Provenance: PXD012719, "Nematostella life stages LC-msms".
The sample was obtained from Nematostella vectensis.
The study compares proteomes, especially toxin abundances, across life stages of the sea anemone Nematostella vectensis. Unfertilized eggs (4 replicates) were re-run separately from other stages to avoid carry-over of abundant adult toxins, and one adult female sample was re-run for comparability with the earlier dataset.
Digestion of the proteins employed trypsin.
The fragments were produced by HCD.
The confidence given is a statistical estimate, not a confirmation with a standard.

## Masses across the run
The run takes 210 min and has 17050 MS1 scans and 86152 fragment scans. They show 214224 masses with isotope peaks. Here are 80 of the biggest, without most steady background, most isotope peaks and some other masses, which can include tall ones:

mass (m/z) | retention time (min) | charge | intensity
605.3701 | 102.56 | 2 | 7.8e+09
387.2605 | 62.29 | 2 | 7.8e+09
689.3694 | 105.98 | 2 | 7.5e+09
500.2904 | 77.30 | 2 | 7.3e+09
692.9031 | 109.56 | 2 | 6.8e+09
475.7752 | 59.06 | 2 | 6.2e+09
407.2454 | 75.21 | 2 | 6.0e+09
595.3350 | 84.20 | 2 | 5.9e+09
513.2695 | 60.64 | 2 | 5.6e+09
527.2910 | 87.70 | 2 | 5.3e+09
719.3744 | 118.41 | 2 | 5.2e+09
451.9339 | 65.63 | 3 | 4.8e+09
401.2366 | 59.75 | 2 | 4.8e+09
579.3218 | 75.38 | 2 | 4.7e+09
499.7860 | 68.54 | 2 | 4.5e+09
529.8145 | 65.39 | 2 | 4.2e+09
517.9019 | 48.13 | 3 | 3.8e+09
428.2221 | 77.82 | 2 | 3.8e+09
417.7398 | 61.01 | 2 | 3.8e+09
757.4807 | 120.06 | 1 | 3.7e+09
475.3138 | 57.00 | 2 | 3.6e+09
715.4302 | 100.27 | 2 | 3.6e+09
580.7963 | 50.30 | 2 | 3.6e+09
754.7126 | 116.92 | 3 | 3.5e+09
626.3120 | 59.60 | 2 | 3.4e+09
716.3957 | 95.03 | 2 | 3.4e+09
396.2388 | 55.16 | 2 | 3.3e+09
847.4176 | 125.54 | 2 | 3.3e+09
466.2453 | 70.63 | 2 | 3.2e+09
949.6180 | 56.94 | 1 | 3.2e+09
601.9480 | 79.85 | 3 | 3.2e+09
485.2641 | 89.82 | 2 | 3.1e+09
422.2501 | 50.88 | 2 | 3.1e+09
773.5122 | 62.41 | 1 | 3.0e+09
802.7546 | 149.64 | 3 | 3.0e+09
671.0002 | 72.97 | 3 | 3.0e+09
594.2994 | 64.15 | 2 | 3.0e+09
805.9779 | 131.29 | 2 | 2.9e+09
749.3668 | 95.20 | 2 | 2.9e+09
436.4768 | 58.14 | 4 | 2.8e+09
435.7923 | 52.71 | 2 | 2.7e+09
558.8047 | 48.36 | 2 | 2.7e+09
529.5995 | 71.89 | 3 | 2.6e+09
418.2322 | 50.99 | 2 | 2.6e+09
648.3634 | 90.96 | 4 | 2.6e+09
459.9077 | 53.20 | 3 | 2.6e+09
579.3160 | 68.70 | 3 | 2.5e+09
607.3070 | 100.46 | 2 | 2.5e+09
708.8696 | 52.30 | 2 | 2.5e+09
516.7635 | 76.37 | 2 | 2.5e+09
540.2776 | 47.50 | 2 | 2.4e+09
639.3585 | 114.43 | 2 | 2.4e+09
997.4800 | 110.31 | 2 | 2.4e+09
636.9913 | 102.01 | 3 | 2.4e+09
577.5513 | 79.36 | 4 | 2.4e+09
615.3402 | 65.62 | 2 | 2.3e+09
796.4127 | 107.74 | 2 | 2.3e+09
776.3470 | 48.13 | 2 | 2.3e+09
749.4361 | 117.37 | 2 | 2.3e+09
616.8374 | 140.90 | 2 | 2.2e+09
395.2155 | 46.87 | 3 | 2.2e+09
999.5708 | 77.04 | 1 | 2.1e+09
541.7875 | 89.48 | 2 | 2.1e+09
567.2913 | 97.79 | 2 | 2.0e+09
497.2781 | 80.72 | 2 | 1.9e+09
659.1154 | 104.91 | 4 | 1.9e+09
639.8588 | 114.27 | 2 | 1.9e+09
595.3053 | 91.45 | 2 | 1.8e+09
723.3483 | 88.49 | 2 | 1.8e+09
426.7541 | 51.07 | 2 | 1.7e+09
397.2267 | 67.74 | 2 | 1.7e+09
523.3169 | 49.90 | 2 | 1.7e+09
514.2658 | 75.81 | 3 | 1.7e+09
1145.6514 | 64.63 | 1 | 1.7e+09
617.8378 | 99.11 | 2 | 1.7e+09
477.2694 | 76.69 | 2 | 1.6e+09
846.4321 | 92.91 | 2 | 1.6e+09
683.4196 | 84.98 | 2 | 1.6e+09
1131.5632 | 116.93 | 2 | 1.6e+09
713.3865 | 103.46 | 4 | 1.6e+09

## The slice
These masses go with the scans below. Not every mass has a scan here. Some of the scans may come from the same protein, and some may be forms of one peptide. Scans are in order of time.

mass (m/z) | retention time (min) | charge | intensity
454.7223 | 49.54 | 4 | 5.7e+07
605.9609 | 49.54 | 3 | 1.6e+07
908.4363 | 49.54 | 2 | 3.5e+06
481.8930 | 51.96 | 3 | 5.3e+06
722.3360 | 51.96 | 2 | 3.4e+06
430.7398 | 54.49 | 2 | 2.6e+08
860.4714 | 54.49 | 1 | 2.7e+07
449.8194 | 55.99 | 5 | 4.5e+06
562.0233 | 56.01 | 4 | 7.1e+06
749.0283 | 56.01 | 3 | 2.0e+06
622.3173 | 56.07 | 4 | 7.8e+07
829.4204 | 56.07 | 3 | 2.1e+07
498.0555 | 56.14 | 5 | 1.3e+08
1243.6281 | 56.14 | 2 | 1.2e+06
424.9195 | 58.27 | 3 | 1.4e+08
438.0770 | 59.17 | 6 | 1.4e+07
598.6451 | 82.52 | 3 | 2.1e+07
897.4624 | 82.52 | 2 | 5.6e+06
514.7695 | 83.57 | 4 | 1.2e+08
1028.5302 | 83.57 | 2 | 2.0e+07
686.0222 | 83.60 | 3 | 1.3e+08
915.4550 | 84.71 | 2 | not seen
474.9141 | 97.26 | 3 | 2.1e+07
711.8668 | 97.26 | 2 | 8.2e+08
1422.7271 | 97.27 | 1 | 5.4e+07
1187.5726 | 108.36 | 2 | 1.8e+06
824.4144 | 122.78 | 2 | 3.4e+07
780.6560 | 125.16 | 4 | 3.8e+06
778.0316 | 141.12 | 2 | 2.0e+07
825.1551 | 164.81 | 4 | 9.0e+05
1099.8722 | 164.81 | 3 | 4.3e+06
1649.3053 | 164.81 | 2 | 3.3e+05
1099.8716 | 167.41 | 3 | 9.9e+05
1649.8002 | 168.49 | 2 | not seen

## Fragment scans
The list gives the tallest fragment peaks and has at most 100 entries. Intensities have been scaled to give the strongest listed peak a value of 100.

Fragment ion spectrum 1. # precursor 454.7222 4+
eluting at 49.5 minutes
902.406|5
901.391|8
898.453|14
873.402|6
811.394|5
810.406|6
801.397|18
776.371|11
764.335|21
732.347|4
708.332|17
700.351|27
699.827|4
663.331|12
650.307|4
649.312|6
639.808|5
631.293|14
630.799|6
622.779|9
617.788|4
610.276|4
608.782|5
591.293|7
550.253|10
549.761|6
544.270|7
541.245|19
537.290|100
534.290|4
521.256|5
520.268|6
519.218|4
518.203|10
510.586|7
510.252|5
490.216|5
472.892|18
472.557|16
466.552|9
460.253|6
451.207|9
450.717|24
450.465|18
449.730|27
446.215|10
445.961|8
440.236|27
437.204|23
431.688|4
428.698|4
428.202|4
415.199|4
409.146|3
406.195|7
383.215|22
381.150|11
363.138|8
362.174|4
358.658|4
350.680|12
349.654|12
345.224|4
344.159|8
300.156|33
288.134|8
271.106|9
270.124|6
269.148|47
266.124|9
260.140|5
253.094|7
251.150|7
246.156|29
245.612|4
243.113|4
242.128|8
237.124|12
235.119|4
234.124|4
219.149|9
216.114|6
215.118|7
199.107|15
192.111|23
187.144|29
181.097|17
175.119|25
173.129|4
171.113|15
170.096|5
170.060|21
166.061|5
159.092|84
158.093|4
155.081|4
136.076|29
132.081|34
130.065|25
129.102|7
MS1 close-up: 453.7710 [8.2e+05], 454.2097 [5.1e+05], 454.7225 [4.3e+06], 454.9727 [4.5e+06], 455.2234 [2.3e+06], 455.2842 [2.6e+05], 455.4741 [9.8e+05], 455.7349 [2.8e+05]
Rank 1: WTIHQDHPTYPGHAR - confident, 99%
Protein: Amidohydrolase 3 domain-containing protein (NEMVEDRAFT_v1g202708, A7RVE1)
Peak annotations: 136.076 = Imm-Y; 155.081 = internal PG; 158.093 = y1-NH3; 159.092 = Imm-W; 171.113 = internal PT-CO; 175.119 = y1; 181.097 = internal PT-H2O; 192.111 = y3(2+); 199.107 = internal PT; 234.124 = y6(3+); 235.119 = internal HP; 246.156 = y2; 251.150 = internal IH; 253.094 = internal DH; 260.140 = a2; 266.124 = internal HQ; 269.148 = y5(2+); 270.124 = b2-H2O; 288.134 = b2; 300.156 = y8(3+); 350.680 = y6(2+); 381.150 = internal HQD; 383.215 = y3; 440.236 = y4; 449.730 = y8(2+); 450.465 = p-NH3(4+); 450.717 = p-NH3(4+) 13C; 472.557 = y12(3+); 472.892 = y12(3+) 13C; 510.252 = y13(3+); 510.586 = y13(3+) 13C; 520.268 = b4-H2O; 537.290 = y5; 549.761 = b9-H2O(2+); 550.253 = b9-NH3(2+); 630.799 = y11-H2O(2+); 631.293 = b10-H2O(2+); 639.808 = y11(2+); 649.312 = b5-NH3; 700.351 = y6; 708.332 = y12(2+); 764.335 = b6-NH3; 801.397 = y7; 898.453 = y8; 901.391 = b7-NH3

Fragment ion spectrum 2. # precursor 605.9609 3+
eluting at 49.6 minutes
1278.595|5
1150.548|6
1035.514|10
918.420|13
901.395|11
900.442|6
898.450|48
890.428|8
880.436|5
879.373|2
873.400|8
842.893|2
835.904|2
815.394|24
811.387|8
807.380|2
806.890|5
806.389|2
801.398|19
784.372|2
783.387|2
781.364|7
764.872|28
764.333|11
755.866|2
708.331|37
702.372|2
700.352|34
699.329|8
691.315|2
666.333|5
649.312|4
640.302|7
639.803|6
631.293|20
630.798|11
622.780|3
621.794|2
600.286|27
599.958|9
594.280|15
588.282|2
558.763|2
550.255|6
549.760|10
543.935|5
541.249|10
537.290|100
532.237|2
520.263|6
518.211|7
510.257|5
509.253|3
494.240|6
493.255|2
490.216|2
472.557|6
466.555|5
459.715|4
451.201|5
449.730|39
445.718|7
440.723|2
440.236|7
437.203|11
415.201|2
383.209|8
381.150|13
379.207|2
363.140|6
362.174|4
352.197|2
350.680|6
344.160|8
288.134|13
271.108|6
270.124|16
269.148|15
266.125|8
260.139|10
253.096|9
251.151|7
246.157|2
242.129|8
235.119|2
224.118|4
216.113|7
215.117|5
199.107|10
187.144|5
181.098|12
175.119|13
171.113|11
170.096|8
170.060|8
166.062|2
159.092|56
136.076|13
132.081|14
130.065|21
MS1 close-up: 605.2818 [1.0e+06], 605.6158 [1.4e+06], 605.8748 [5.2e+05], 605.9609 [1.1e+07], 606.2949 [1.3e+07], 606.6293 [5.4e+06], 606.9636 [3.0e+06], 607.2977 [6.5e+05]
The same neutral mass as scan 1, at another charge and at about the same time. Shared peaks include scan 1's y6, y6(2+), y7, y8, y8(2+), y11(2+), y12(2+) and y12(3+).
Rank 1: WTIHQDHPTYPGHAR - confident, 99%
Protein: Amidohydrolase 3 domain-containing protein (NEMVEDRAFT_v1g202708, A7RVE1)
Peak annotations: 136.076 = Imm-Y; 159.092 = Imm-W; 171.113 = internal PT-CO; 175.119 = y1; 181.098 = internal PT-H2O; 199.107 = internal PT; 235.119 = internal HP; 246.157 = y2; 251.151 = internal IH; 260.139 = a2; 266.125 = internal HQ; 269.148 = y5(2+); 270.124 = b2-H2O; 288.134 = b2; 344.160 = internal PTY-H2O; 350.680 = y6(2+); 352.197 = internal TIH; 362.174 = internal PTY; 379.207 = internal IHQ; 381.150 = internal HQD; 440.236 = y4; 440.723 = y8-H2O(2+); 449.730 = y8(2+); 451.201 = b7-NH3(2+); 459.715 = b7(2+); 472.557 = y12(3+); 509.253 = y9-H2O(2+); 518.211 = internal HQDH; 520.263 = b4-H2O; 537.290 = y5; 543.935 = y14(3+); 549.760 = b9-H2O(2+); 550.255 = b9-NH3(2+); 558.763 = b9(2+); 599.958 = p-H2O(3+); 600.286 = p-NH3(3+); 630.798 = y11-H2O(2+); 631.293 = b10-H2O(2+); 639.803 = y11(2+); 640.302 = b10(2+); 649.312 = b5-NH3; 666.333 = b5; 699.329 = y12-H2O(2+); 700.352 = y6; 708.331 = y12(2+); 755.866 = y13-H2O(2+); 764.333 = b6-NH3; 764.872 = y13(2+); 781.364 = b6; 783.387 = y7-H2O; 784.372 = y7-NH3; 801.398 = y7; 806.389 = y14-H2O(2+); 806.890 = y14-NH3(2+); 815.394 = y14(2+); 880.436 = y8-H2O; 890.428 = a7; 898.450 = y8; 901.395 = b7-NH3; 918.420 = b7; 1035.514 = y9; 1150.548 = y10; 1278.595 = y11

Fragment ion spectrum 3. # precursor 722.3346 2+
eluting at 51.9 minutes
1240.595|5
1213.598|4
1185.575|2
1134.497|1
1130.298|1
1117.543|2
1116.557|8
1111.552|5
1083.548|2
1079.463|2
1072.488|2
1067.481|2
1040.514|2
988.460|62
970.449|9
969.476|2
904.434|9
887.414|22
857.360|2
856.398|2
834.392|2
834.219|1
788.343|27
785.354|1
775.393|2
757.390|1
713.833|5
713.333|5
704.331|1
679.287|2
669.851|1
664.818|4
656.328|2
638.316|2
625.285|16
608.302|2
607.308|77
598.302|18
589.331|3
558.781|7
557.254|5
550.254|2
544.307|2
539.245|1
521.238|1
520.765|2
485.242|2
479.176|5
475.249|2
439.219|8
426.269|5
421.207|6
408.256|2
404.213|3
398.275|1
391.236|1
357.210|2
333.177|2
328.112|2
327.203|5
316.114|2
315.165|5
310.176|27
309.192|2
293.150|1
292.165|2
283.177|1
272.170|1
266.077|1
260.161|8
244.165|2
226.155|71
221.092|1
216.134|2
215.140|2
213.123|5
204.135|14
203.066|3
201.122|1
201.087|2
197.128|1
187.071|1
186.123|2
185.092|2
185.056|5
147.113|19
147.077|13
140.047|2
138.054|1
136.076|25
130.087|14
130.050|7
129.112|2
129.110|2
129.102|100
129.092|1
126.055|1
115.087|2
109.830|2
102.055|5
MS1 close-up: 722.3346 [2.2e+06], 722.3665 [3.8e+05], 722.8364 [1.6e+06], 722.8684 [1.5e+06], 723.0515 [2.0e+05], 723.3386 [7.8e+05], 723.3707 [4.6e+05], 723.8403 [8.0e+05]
Rank 1: DDPKTVYGEEYK - confident, 99%
Protein: Amidohydrolase 3 domain-containing protein (NEMVEDRAFT_v1g202708, A7RVE1)
Peak annotations: 102.055 = Imm-E; 129.102 = y1-H2O; 130.087 = y1-NH3; 136.076 = Imm-Y; 147.113 = y1; 187.071 = internal GE; 201.122 = internal TV; 203.066 = a2; 221.092 = internal YG; 226.155 = internal PK; 292.165 = y2-H2O; 293.150 = y2-NH3; 309.192 = internal PKT-H2O; 310.176 = y2; 316.114 = internal GEE; 327.203 = internal PKT; 328.112 = b3; 421.207 = y3-H2O; 426.269 = internal PKTV; 439.219 = y3; 479.176 = internal YGEE; 539.245 = b5-H2O; 550.254 = y4-H2O; 557.254 = b5; 558.781 = y9(2+); 589.331 = internal PKTVY; 598.302 = y10-H2O(2+); 607.308 = y10(2+); 625.285 = y5; 638.316 = b6-H2O; 656.328 = b6; 664.818 = y11(2+); 713.333 = p-H2O(2+); 713.833 = p-H2O(2+) 13C; 788.343 = y6; 887.414 = y7; 970.449 = y8-H2O; 988.460 = y8; 1116.557 = y9; 1134.497 = b10; 1213.598 = y10

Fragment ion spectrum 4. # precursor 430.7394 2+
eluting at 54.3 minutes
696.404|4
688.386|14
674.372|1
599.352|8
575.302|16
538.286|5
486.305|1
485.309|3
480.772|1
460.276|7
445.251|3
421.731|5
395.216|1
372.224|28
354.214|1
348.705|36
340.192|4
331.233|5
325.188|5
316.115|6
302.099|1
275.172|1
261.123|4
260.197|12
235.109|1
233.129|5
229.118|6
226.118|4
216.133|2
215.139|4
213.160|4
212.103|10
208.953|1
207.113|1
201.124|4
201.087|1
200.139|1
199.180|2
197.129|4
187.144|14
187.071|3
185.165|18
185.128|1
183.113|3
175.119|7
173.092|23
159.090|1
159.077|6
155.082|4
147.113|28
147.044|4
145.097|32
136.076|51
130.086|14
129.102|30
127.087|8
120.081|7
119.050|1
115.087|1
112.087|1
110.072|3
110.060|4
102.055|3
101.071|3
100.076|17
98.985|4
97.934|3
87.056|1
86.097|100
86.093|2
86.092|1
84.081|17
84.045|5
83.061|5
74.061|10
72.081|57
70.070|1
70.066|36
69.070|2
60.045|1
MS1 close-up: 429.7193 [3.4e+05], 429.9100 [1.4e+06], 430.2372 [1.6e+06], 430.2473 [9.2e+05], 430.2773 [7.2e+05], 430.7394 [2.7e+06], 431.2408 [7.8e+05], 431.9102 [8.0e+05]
Rank 1: ATLDEALK - confident, 99%
Protein: Amidohydrolase 3 domain-containing protein (NEMVEDRAFT_v1g202708, A7RVE1)
Peak annotations: 74.061 = Imm-T; 84.045 = Imm-E-H2O; 84.081 = Imm-K-NH3; 86.097 = Imm-L/I; 102.055 = Imm-E; 129.102 = y1-H2O; 130.086 = y1-NH3; 145.097 = a2; 147.113 = y1; 155.082 = b2-H2O; 173.092 = b2; 260.197 = y2; 316.115 = internal DEA; 331.233 = y3; 395.216 = y7(2+); 421.731 = p-H2O(2+); 460.276 = y4; 575.302 = y5; 688.386 = y6

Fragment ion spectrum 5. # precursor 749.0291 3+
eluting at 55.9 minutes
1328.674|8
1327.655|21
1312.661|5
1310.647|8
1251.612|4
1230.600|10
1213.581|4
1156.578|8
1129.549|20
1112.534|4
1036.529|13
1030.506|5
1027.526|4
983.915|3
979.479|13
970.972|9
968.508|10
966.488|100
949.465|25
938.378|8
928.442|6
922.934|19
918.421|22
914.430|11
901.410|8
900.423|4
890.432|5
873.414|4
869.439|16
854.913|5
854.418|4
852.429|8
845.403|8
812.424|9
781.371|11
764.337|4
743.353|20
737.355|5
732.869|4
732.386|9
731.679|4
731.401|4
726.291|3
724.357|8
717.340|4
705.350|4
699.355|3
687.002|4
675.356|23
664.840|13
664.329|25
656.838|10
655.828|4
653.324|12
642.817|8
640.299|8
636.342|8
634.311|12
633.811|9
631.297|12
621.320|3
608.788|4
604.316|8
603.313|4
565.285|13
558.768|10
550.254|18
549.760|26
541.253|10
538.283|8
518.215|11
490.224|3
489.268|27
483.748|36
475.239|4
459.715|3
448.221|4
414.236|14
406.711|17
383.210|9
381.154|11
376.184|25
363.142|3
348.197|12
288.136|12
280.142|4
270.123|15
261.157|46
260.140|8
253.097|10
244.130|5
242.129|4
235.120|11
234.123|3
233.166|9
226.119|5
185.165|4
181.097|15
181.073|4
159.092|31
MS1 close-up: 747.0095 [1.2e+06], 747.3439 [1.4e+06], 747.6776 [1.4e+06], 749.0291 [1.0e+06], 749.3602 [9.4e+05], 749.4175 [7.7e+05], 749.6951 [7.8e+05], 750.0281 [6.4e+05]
Compared with scan 2, the neutral mass is about 429.20 Da heavier. Recurring here: that scan's b2, b6, b7, b7(2+), b9(2+) and b10(2+). Moved by the same mass, divided by the ion's charge: that scan's y1 to 604.316 (y5 here), y2 to 675.356 (y6 here), y4 to 869.439 (y8 here), y5 to 966.488 (y9 here), y5(2+) to 483.748 (y9(2+) here).
Rank 1: WTIHQDHPTYPGHARPFAN - confident, 99%
Protein: Amidohydrolase 3 domain-containing protein (NEMVEDRAFT_v1g202708, A7RVE1)
Peak annotations: 159.092 = Imm-W; 235.120 = internal HP; 260.140 = a2; 270.123 = b2-H2O; 288.136 = b2; 381.154 = internal HQD; 383.210 = b3-H2O; 406.711 = y7(2+); 448.221 = y4; 459.715 = b7(2+); 475.239 = y9-NH3(2+); 483.748 = y9(2+); 518.215 = internal HQDH; 538.283 = b4; 549.760 = b9-H2O(2+); 550.254 = b9-NH3(2+); 558.768 = b9(2+); 565.285 = y10(2+); 604.316 = y5; 631.297 = b10-H2O(2+); 640.299 = b10(2+); 653.324 = y17(3+); 655.828 = y12-NH3(2+); 664.329 = y12(2+); 675.356 = y6; 687.002 = y18(3+); 717.340 = b12(2+); 724.357 = y13-NH3(2+); 732.869 = y13(2+); 743.353 = p-NH3(3+); 764.337 = b6-NH3; 781.371 = b6; 812.424 = y7; 845.403 = y15-H2O(2+); 854.418 = y15(2+); 854.913 = y15(2+) 13C; 869.439 = y8; 890.432 = b15-H2O(2+); 900.423 = b7-H2O; 901.410 = b7-NH3; 914.430 = y16-NH3(2+); 918.421 = b7; 922.934 = y16(2+); 949.465 = y9-NH3; 966.488 = y9; 970.972 = y17-NH3(2+); 979.479 = y17(2+); 1112.534 = y10-NH3; 1129.549 = y10; 1213.581 = y11-NH3; 1230.600 = y11; 1310.647 = y12-NH3; 1327.655 = y12

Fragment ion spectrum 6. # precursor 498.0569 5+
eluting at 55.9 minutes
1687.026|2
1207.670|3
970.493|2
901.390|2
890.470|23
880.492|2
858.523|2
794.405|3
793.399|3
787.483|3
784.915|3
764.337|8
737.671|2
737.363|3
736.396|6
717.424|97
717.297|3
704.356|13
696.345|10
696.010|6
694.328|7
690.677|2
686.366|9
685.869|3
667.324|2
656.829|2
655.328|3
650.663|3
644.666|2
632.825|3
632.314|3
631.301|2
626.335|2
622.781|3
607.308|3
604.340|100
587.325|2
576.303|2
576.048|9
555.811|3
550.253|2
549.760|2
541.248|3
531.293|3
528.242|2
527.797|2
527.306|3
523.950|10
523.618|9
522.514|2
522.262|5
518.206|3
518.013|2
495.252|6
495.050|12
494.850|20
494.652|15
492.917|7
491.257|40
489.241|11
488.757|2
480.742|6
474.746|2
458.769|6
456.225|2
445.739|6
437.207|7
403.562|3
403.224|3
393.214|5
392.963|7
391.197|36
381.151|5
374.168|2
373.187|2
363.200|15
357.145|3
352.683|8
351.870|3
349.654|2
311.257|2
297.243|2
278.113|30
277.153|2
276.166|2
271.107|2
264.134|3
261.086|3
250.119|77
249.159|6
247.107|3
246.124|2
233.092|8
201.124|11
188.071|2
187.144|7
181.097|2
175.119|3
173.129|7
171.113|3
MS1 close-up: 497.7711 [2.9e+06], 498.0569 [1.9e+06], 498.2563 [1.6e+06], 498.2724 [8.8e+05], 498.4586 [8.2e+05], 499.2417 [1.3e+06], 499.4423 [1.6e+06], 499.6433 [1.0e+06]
Relative to scan 5, this peptide measures about 241.18 Da heavier. Moved by the same mass, divided by the ion's charge: that scan's y7(2+) to 527.306 (y9(2+) here), y9 to 1207.670 (y11 here), y9(2+) to 604.340 (y11(2+) here), y10(2+) to 685.869 (y12(2+) here), y12(2+) to 784.915 (y14(2+) here).
Rank 1: WTIHQDHPTYPGHARPFANIK - probable, 90%
Protein: Amidohydrolase 3 domain-containing protein (NEMVEDRAFT_v1g202708, A7RVE1)
Peak annotations: 351.870 = y9(3+); 381.151 = internal HQD; 403.224 = y11(3+); 403.562 = y11(3+) 13C; 458.769 = y8(2+); 491.257 = y13(3+); 494.652 = p-NH3(5+); 494.850 = p-NH3(5+) 13C; 495.050 = p-NH3(5+) 13C2; 495.252 = p-NH3(5+) 13C3; 523.618 = y14(3+); 523.950 = y14(3+) 13C; 527.306 = y9(2+); 549.760 = b9-H2O(2+); 550.253 = b9-NH3(2+); 555.811 = y10(2+); 604.340 = y11(2+); 631.301 = b10-H2O(2+); 632.314 = b16(3+); 685.869 = y12(2+); 696.010 = y18(3+); 696.345 = y18(3+) 13C; 736.396 = y13(2+); 764.337 = b6-NH3; 784.915 = y14(2+); 901.390 = b7-NH3; 1207.670 = y11

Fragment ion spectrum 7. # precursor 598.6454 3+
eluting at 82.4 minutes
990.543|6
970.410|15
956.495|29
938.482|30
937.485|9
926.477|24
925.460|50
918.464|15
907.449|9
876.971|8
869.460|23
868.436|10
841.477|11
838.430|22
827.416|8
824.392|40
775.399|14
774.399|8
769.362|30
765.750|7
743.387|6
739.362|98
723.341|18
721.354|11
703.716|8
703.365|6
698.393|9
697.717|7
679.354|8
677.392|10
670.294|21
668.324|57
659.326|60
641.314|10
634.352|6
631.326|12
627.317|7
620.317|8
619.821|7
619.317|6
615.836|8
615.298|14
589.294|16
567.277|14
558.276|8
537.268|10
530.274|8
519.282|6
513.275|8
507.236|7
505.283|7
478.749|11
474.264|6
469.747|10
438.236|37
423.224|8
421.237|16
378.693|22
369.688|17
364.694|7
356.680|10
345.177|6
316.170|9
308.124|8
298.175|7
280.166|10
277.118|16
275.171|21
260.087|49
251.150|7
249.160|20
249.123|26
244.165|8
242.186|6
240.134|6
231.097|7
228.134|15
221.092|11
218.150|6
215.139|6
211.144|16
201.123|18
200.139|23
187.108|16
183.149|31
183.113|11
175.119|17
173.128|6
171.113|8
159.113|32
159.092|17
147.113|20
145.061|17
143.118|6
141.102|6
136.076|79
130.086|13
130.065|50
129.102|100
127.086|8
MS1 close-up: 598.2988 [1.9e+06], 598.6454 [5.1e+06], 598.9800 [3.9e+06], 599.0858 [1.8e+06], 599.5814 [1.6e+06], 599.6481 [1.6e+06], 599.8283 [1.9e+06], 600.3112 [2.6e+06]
Rank 1: TNRWTPLSVATEYGAK - confident, 99%
Protein: Amidohydrolase 3 domain-containing protein (NEMVEDRAFT_v1g202708, A7RVE1)
Peak annotations: 129.102 = y1-H2O; 130.086 = y1-NH3; 136.076 = Imm-Y; 143.118 = internal VA-CO; 147.113 = y1; 159.092 = Imm-W; 159.113 = internal SV-CO; 171.113 = internal VA; 183.149 = internal PL-CO; 187.108 = internal SV; 200.139 = y2-H2O; 201.123 = y2-NH3; 211.144 = internal PL; 218.150 = y2; 221.092 = internal YG; 231.097 = internal TE; 275.171 = y3; 280.166 = internal PLS-H2O; 298.175 = internal PLS; 369.688 = b6-H2O(2+); 378.693 = b6(2+); 438.236 = y4; 469.747 = b8-H2O(2+); 478.749 = b8(2+); 519.282 = b9-H2O(2+); 558.276 = b4; 567.277 = y5; 631.326 = a5; 641.314 = b5-H2O; 659.326 = b5; 668.324 = y6; 721.354 = y7-H2O; 739.362 = y7; 838.430 = y8; 869.460 = b7; 907.449 = y9-H2O; 925.460 = y9; 938.482 = b8-H2O; 956.495 = b8

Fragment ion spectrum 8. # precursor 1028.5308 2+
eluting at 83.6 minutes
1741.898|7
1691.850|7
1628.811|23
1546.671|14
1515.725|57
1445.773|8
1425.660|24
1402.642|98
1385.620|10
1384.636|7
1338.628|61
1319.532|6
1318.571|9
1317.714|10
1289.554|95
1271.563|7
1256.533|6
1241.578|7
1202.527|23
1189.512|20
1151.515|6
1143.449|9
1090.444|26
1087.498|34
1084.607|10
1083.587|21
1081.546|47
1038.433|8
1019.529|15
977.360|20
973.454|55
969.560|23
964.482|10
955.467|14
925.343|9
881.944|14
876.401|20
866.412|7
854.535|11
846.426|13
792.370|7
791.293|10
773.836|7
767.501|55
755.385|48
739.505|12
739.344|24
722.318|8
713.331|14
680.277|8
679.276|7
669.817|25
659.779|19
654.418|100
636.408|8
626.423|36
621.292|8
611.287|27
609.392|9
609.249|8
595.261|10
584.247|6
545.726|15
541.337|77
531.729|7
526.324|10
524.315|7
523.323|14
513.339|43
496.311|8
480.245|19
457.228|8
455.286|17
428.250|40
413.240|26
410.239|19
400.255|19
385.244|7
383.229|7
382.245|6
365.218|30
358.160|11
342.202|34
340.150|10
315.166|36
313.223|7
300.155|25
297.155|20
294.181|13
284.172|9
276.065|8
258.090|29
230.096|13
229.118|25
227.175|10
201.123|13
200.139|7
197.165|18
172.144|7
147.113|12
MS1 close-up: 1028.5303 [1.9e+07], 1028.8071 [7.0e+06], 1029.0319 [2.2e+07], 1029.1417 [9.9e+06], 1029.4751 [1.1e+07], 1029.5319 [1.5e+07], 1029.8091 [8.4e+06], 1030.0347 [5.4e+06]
Rank 1: KADLLIISDNPHQMDAFK - confident, 99%
Protein: Amidohydrolase 3 domain-containing protein (NEMVEDRAFT_v1g202708, A7RVE1)
Peak annotations: 147.113 = y1; 172.144 = a2; 200.139 = b2; 201.123 = internal IS; 227.175 = internal LL; 229.118 = internal DL; 294.181 = y2; 297.155 = b3-H2O; 300.155 = internal ADL; 315.166 = b3; 342.202 = internal DLL; 365.218 = y3; 400.255 = a4; 410.239 = b4-H2O; 413.240 = internal ADLL; 428.250 = b4; 455.286 = internal DLLI; 480.245 = y4; 513.339 = a5; 523.323 = b5-H2O; 541.337 = b5; 611.287 = y5; 626.423 = a6; 636.408 = b6-H2O; 654.418 = b6; 680.277 = internal PHQMDA; 722.318 = y6-NH3; 739.344 = y6; 739.505 = a7; 767.501 = b7; 846.426 = b15(2+); 854.535 = b8; 876.401 = y7; 881.944 = b16(2+); 955.467 = b17(2+); 964.482 = y17(2+); 969.560 = b9; 973.454 = y8; 1019.529 = p-H2O(2+); 1087.498 = y9; 1202.527 = y10; 1289.554 = y11; 1317.714 = b12; 1384.636 = y12-H2O; 1385.620 = y12-NH3; 1402.642 = y12; 1445.773 = b13; 1515.725 = y13; 1628.811 = y14; 1691.850 = b15; 1741.898 = y15

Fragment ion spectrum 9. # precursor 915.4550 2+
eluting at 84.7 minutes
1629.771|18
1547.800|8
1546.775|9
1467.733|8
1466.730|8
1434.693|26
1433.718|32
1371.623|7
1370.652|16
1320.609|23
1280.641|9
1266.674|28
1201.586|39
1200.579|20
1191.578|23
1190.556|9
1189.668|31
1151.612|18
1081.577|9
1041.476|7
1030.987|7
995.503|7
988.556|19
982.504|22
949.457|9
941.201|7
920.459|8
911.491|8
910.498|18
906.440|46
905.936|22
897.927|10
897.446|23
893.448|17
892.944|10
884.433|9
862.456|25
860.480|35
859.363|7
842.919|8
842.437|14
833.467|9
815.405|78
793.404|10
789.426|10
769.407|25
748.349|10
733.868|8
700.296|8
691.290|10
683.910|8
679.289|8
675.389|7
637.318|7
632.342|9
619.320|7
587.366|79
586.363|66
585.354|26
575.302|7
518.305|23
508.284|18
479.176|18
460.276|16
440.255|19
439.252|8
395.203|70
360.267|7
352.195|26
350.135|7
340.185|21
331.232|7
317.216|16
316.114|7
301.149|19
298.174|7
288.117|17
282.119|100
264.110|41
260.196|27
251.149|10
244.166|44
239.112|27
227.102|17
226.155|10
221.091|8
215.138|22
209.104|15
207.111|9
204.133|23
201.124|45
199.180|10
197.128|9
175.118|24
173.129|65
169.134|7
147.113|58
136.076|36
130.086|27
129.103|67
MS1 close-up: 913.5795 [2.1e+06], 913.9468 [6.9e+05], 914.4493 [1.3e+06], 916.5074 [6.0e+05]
Relative to scan 4, the neutral mass is about 969.43 Da heavier. Shared peaks include scan 4's y1, y2, y3, y4 and y5.
Rank 1: TVYGEEYKATLDEALK - probable, 90%
Protein: Amidohydrolase 3 domain-containing protein (NEMVEDRAFT_v1g202708, A7RVE1)
Peak annotations: 129.103 = y1-H2O; 130.086 = y1-NH3; 136.076 = Imm-Y; 147.113 = y1; 173.129 = a2; 201.124 = b2; 260.196 = y2; 316.114 = internal GEE; 331.232 = y3; 350.135 = internal YGE; 460.276 = y4; 479.176 = internal YGEE; 575.302 = y5; 619.320 = b11-H2O(2+); 679.289 = b6; 733.868 = y13(2+); 789.426 = y7; 815.405 = y14(2+); 860.480 = y8; 906.440 = p-H2O(2+); 988.556 = y9; 1041.476 = b9; 1151.612 = y10; 1370.652 = b12; 1466.730 = y13; 1467.733 = y13 13C; 1629.771 = y14

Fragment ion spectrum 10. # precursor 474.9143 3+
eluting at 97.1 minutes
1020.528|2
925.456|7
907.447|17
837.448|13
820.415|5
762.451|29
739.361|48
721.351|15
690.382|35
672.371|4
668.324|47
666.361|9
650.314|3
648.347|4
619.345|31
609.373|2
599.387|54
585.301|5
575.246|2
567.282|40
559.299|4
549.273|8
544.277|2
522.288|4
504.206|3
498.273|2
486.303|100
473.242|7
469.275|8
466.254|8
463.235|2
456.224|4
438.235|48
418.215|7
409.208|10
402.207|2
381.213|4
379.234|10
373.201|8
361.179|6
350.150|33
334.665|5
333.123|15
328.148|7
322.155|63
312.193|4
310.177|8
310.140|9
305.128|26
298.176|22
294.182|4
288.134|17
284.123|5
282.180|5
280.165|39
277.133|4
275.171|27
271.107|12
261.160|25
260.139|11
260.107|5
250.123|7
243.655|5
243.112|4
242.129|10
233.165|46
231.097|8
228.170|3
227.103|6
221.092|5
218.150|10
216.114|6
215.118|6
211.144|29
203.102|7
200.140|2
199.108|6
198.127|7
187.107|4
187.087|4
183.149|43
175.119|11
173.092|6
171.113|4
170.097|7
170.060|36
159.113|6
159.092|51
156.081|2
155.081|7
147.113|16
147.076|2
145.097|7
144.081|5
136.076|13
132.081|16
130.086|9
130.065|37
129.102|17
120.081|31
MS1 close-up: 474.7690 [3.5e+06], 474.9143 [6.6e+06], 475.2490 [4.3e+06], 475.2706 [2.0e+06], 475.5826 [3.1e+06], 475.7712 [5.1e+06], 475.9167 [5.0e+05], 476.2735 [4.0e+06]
Relative to scan 7, the neutral mass is about 371.19 Da lighter. The peaks in common include that scan's y1, y2, y3, y4, y5, y6, y7 and y9. Shifted by that mass: scan 7's b5 to 288.134 (b2 here), b7 to 498.273 (b4 here), b8 to 585.301 (b5 here).
Rank 1: WTPLSVATEYGAK - confident, 99%
Protein: Amidohydrolase 3 domain-containing protein (NEMVEDRAFT_v1g202708, A7RVE1)
Peak annotations: 129.102 = y1-H2O; 130.086 = y1-NH3; 136.076 = Imm-Y; 147.113 = y1; 159.092 = Imm-W; 200.140 = y2-H2O; 218.150 = y2; 260.139 = a2; 275.171 = y3; 280.165 = internal PLS-H2O; 288.134 = b2; 294.182 = internal TPL-H2O; 298.176 = internal PLS; 312.193 = internal TPL; 334.665 = y6(2+); 361.179 = y7-H2O(2+); 438.235 = y4; 463.235 = y9(2+); 498.273 = b4; 559.299 = y11-H2O(2+); 567.282 = y5; 585.301 = b5; 650.314 = y6-H2O; 666.361 = b6-H2O; 668.324 = y6; 721.351 = y7-H2O; 739.361 = y7; 820.415 = y8-H2O; 907.447 = y9-H2O; 925.456 = y9; 1020.528 = y10-H2O
Likely co-fragmented peptide: LFAPLFDK (2+), giving 261.160 = b2; 409.208 = y3; 522.288 = y4; 619.345 = y5; 690.382 = y6; 837.448 = y7

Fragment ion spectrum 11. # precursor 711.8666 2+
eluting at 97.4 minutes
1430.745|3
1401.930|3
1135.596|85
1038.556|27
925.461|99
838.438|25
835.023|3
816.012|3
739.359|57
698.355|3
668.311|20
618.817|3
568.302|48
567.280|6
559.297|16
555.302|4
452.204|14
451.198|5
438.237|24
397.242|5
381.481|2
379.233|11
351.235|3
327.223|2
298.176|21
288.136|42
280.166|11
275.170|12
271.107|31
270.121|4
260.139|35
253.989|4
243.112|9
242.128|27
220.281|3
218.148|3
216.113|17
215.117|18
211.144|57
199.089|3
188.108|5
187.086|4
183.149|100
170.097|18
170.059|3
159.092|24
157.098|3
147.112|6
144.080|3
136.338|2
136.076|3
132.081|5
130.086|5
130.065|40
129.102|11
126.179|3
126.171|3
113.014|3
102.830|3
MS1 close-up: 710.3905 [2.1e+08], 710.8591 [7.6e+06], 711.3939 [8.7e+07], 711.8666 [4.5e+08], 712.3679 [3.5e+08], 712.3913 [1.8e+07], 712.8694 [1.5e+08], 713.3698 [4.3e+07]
Same neutral mass as scan 10, at another charge and at about the same time. Recurring here: that scan's b2, y1, y2, y3, y4, y5, y7 and y9.
Rank 1: WTPLSVATEYGAK - confident, 99%
Protein: Amidohydrolase 3 domain-containing protein (NEMVEDRAFT_v1g202708, A7RVE1)
Peak annotations: 129.102 = y1-H2O; 130.086 = y1-NH3; 136.076 = Imm-Y; 147.112 = y1; 159.092 = Imm-W; 183.149 = internal PL-CO; 211.144 = internal PL; 218.148 = y2; 260.139 = a2; 270.121 = b2-H2O; 275.170 = y3; 280.166 = internal PLS-H2O; 288.136 = b2; 298.176 = internal PLS; 397.242 = internal PLSV; 438.237 = y4; 559.297 = y11-H2O(2+); 567.280 = y5; 568.302 = y11(2+); 618.817 = y12(2+); 739.359 = y7; 838.438 = y8; 925.461 = y9; 1038.556 = y10; 1135.596 = y11

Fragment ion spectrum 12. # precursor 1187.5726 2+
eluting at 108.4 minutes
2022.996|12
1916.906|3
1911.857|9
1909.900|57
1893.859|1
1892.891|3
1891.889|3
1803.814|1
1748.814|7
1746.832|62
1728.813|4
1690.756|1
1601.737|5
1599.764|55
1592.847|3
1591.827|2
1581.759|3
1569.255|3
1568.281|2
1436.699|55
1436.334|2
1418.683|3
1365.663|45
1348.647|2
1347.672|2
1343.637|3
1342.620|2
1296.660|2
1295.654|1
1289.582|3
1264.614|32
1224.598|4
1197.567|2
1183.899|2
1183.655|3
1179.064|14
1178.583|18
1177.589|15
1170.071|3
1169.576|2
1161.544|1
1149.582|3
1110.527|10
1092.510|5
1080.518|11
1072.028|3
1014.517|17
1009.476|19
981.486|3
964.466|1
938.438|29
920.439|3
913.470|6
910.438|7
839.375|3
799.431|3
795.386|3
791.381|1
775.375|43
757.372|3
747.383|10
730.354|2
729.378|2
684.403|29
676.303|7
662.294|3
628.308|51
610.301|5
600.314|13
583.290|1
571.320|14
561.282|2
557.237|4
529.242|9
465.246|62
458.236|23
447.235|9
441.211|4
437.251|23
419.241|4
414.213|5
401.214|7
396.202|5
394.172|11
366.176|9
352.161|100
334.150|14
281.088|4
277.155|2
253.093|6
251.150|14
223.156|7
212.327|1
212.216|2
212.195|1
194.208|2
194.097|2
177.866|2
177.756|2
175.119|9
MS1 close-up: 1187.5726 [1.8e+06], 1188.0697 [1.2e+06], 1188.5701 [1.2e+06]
Rank 1: VDHLYFYATSYTNDILGPER - confident, 99%
Protein: Amidohydrolase 3 domain-containing protein (NEMVEDRAFT_v1g202708, A7RVE1)
Peak annotations: 175.119 = y1; 223.156 = internal HL-CO; 251.150 = internal HL; 253.093 = internal DH; 277.155 = internal LY; 334.150 = b3-H2O; 352.161 = b3; 366.176 = internal DHL; 401.214 = y3; 414.213 = internal HLY; 437.251 = a4; 441.211 = y4-NH3; 447.235 = b4-H2O; 458.236 = y4; 465.246 = b4; 529.242 = internal DHLY; 561.282 = internal HLYF; 571.320 = y5; 600.314 = a5; 610.301 = b5-H2O; 628.308 = b5; 684.403 = y6; 747.383 = a6; 757.372 = b6-H2O; 775.375 = b6; 791.381 = y14-H2O(2+); 799.431 = y7; 913.470 = y8; 920.439 = b7-H2O; 938.438 = b7; 981.486 = a8; 1009.476 = b8; 1014.517 = y9; 1080.518 = y18(2+); 1092.510 = b9-H2O; 1110.527 = b9; 1177.589 = y10; 1178.583 = y10 13C; 1179.064 = p-NH3(2+); 1197.567 = b10; 1264.614 = y11; 1342.620 = b11-H2O; 1348.647 = y12-NH3; 1365.663 = y12; 1418.683 = y13-H2O; 1436.699 = y13; 1581.759 = y14-H2O; 1599.764 = y14; 1728.813 = y15-H2O; 1746.832 = y15; 1803.814 = b15; 1891.889 = y16-H2O; 1892.891 = y16-H2O 13C; 1909.900 = y16; 1916.906 = b16; 2022.996 = y17

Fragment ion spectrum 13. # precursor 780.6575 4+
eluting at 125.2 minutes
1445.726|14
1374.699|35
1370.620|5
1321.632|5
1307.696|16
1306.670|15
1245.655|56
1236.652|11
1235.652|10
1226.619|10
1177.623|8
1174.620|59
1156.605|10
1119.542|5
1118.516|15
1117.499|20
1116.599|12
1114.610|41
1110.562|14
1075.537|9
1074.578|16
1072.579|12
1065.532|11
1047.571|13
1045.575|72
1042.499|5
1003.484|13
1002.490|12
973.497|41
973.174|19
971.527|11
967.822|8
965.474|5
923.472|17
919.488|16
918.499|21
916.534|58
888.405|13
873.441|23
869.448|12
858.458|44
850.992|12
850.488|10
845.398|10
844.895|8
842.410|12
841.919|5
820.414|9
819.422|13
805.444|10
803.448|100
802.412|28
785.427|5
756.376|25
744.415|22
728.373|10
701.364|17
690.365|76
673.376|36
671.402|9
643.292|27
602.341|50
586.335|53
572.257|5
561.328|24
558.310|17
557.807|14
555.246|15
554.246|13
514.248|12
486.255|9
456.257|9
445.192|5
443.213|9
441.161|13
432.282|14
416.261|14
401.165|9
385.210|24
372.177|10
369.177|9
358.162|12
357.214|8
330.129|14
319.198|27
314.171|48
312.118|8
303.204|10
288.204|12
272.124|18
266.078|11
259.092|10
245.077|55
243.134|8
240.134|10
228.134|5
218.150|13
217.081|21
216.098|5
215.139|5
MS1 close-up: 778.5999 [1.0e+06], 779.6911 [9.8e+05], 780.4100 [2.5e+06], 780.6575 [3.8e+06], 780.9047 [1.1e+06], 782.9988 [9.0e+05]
Rank 1: TVYGEEYKATLDEALKAYTINAAWQLR isolated at M+2 - confident, 99%
Protein: Amidohydrolase 3 domain-containing protein (NEMVEDRAFT_v1g202708, A7RVE1)
Peak annotations: 288.204 = y2; 416.261 = y3; 602.341 = y4; 673.376 = y5; 744.415 = y6; 842.410 = b15(2+); 858.458 = y7; 923.472 = y16-NH3(2+); 1072.579 = y9; 1074.578 = y19(2+); 1235.652 = y10; 1236.652 = y10 13C

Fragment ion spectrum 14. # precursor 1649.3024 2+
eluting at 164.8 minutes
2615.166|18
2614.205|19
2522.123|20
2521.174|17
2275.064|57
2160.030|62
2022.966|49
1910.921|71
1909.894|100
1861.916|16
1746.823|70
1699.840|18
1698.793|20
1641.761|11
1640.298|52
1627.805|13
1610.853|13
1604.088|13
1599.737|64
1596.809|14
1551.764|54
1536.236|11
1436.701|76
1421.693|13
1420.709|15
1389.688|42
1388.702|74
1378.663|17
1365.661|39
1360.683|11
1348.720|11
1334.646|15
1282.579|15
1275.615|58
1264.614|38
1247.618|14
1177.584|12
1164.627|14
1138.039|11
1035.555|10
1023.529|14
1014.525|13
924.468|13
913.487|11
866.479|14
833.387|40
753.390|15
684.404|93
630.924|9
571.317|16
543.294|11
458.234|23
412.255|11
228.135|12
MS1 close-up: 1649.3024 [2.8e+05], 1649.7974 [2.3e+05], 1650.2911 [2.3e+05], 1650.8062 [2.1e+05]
Against scan 12, the neutral mass is about 923.46 Da heavier. The peaks in common include scan 12's y10, y11, y12, y13, y14, y15, y16 and y17. Shifted by that mass: scan 12's b3 to 1275.615 (b11 here), b4 to 1388.702 (b12 here), b5 to 1551.764 (b13 here), b7 to 1861.916 (b15 here).
Rank 1: LNIAMSFFVDHLYFYATSYTNDILGPER - confident, 99%
Protein: Amidohydrolase 3 domain-containing protein (NEMVEDRAFT_v1g202708, A7RVE1)
Peak annotations: 228.135 = b2; 412.255 = b4; 458.234 = y4; 543.294 = b5; 571.317 = y5; 684.404 = y6; 913.487 = y8; 924.468 = b8; 1014.525 = y9; 1023.529 = b9; 1138.039 = y19(2+); 1177.584 = y10; 1247.618 = a11; 1264.614 = y11; 1275.615 = b11; 1334.646 = y22(2+); 1365.661 = y12; 1388.702 = b12; 1420.709 = b24(2+); 1436.701 = y13; 1551.764 = b13; 1599.737 = y14; 1640.298 = p-H2O(2+); 1746.823 = y15; 1861.916 = b15; 1909.894 = y16; 2022.966 = y17; 2160.030 = y18; 2275.064 = y19; 2521.174 = y21; 2614.205 = b22

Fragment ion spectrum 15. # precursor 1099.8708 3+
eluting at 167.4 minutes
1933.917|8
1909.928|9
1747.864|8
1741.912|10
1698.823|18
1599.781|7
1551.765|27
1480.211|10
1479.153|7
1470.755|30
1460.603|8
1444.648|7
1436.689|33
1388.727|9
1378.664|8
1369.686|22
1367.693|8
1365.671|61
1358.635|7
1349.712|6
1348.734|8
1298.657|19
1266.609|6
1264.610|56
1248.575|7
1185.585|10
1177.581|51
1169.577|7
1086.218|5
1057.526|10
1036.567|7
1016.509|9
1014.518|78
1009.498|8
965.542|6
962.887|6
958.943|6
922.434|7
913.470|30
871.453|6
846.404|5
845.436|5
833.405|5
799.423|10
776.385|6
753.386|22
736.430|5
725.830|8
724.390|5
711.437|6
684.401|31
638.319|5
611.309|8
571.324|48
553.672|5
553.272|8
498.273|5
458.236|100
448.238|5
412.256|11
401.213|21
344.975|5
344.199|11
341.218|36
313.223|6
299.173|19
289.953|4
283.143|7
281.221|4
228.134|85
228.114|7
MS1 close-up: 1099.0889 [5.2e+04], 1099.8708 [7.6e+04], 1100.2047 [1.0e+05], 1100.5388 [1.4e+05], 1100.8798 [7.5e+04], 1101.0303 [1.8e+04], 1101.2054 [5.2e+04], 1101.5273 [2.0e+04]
The same neutral mass as scan 14, in a different charge state, but 3 min later. Shared peaks include scan 14's y6, y8, y9, y10, y11, y12, y13 and y16.
Rank 1: LNIAMSFFVDHLYFYATSYTNDILGPER - confident, 99%
Protein: Amidohydrolase 3 domain-containing protein (NEMVEDRAFT_v1g202708, A7RVE1)
Peak annotations: 228.134 = b2; 299.173 = internal NIA; 313.223 = a3; 341.218 = b3; 401.213 = y3; 412.256 = b4; 448.238 = y8-H2O(2+); 458.236 = y4; 571.324 = y5; 638.319 = b11(2+); 684.401 = y6; 776.385 = b13(2+); 799.423 = y7; 913.470 = y8; 922.434 = b15-H2O(2+); 1014.518 = y9; 1177.581 = y10; 1264.610 = y11; 1365.671 = y12; 1388.727 = b12; 1436.689 = y13; 1551.765 = b13; 1599.781 = y14; 1698.823 = b14; 1909.928 = y16

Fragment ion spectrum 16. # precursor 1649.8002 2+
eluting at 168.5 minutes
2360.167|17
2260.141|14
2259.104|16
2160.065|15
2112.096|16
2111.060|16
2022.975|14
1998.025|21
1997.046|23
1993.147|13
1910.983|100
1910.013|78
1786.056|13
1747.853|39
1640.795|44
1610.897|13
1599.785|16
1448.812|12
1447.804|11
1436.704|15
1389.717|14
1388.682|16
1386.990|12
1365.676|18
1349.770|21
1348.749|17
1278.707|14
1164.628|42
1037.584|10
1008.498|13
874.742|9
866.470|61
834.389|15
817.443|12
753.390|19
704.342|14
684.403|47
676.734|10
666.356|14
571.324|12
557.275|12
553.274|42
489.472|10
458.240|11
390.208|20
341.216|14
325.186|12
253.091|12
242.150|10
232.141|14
Rank 1: LNIAMSFFVDHLYFYATSYTNDILGPER isolated at M+1 - probable, 90%
Protein: Amidohydrolase 3 domain-containing protein (NEMVEDRAFT_v1g202708, A7RVE1)
Peak annotations: 341.216 = b3; 458.240 = y4; 571.324 = y5; 684.403 = y6; 1008.498 = b17-H2O(2+); 1365.676 = y12; 1388.682 = b12; 1436.704 = y13; 1599.785 = y14; 1640.795 = p-NH3(2+); 2022.975 = y17; 2160.065 = y18

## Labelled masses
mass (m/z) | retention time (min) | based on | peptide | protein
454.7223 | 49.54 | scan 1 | WTIHQDHPTYPGHAR | Amidohydrolase 3 domain-containing protein (A7RVE1)
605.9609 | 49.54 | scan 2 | WTIHQDHPTYPGHAR | Amidohydrolase 3 domain-containing protein (A7RVE1)
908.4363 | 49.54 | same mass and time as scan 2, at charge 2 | WTIHQDHPTYPGHAR | Amidohydrolase 3 domain-containing protein (A7RVE1)
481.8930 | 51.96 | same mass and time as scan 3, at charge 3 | DDPKTVYGEEYK | Amidohydrolase 3 domain-containing protein (A7RVE1)
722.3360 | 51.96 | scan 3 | DDPKTVYGEEYK | Amidohydrolase 3 domain-containing protein (A7RVE1)
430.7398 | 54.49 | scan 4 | ATLDEALK | Amidohydrolase 3 domain-containing protein (A7RVE1)
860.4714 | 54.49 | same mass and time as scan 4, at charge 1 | ATLDEALK | Amidohydrolase 3 domain-containing protein (A7RVE1)
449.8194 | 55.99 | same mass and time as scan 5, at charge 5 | WTIHQDHPTYPGHARPFAN | Amidohydrolase 3 domain-containing protein (A7RVE1)
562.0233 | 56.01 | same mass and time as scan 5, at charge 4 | WTIHQDHPTYPGHARPFAN | Amidohydrolase 3 domain-containing protein (A7RVE1)
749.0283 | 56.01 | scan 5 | WTIHQDHPTYPGHARPFAN | Amidohydrolase 3 domain-containing protein (A7RVE1)
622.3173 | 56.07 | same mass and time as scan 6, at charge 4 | WTIHQDHPTYPGHARPFANIK | Amidohydrolase 3 domain-containing protein (A7RVE1)
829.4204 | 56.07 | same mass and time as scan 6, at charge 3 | WTIHQDHPTYPGHARPFANIK | Amidohydrolase 3 domain-containing protein (A7RVE1)
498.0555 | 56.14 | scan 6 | WTIHQDHPTYPGHARPFANIK | Amidohydrolase 3 domain-containing protein (A7RVE1)
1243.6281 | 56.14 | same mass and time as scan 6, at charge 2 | WTIHQDHPTYPGHARPFANIK | Amidohydrolase 3 domain-containing protein (A7RVE1)
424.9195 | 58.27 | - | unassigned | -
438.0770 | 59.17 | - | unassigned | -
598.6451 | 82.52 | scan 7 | TNRWTPLSVATEYGAK | Amidohydrolase 3 domain-containing protein (A7RVE1)
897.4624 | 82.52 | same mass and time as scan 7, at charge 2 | TNRWTPLSVATEYGAK | Amidohydrolase 3 domain-containing protein (A7RVE1)
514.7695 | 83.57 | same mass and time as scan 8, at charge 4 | KADLLIISDNPHQMDAFK | Amidohydrolase 3 domain-containing protein (A7RVE1)
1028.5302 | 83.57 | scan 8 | KADLLIISDNPHQMDAFK | Amidohydrolase 3 domain-containing protein (A7RVE1)
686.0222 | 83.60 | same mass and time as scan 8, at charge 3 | KADLLIISDNPHQMDAFK | Amidohydrolase 3 domain-containing protein (A7RVE1)
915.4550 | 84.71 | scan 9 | TVYGEEYKATLDEALK | Amidohydrolase 3 domain-containing protein (A7RVE1)
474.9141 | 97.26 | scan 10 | WTPLSVATEYGAK | Amidohydrolase 3 domain-containing protein (A7RVE1)
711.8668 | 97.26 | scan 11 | WTPLSVATEYGAK | Amidohydrolase 3 domain-containing protein (A7RVE1)
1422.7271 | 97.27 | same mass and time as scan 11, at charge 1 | WTPLSVATEYGAK | Amidohydrolase 3 domain-containing protein (A7RVE1)
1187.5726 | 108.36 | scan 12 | VDHLYFYATSYTNDILGPER | Amidohydrolase 3 domain-containing protein (A7RVE1)
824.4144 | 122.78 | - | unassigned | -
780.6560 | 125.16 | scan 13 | TVYGEEYKATLDEALKAYTINAAWQLR isolated at M+2 | Amidohydrolase 3 domain-containing protein (A7RVE1)
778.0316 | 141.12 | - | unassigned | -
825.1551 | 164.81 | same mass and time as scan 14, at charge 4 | LNIAMSFFVDHLYFYATSYTNDILGPER | Amidohydrolase 3 domain-containing protein (A7RVE1)
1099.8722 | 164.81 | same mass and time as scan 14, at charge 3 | LNIAMSFFVDHLYFYATSYTNDILGPER | Amidohydrolase 3 domain-containing protein (A7RVE1)
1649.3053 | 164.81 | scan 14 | LNIAMSFFVDHLYFYATSYTNDILGPER | Amidohydrolase 3 domain-containing protein (A7RVE1)
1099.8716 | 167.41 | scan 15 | LNIAMSFFVDHLYFYATSYTNDILGPER | Amidohydrolase 3 domain-containing protein (A7RVE1)
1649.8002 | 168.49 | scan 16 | LNIAMSFFVDHLYFYATSYTNDILGPER isolated at M+1 | Amidohydrolase 3 domain-containing protein (A7RVE1)

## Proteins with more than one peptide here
- Scans 1, 2, 3, 4, 5, 6, 7, 8, 9, 10, 11, 12, 13, 14, 15 and 16: 12 peptides of Amidohydrolase 3 domain-containing protein (NEMVEDRAFT_v1g202708, A7RVE1). These scans cover residues 404-468, 477-507 and 520-537 of its 572 residues.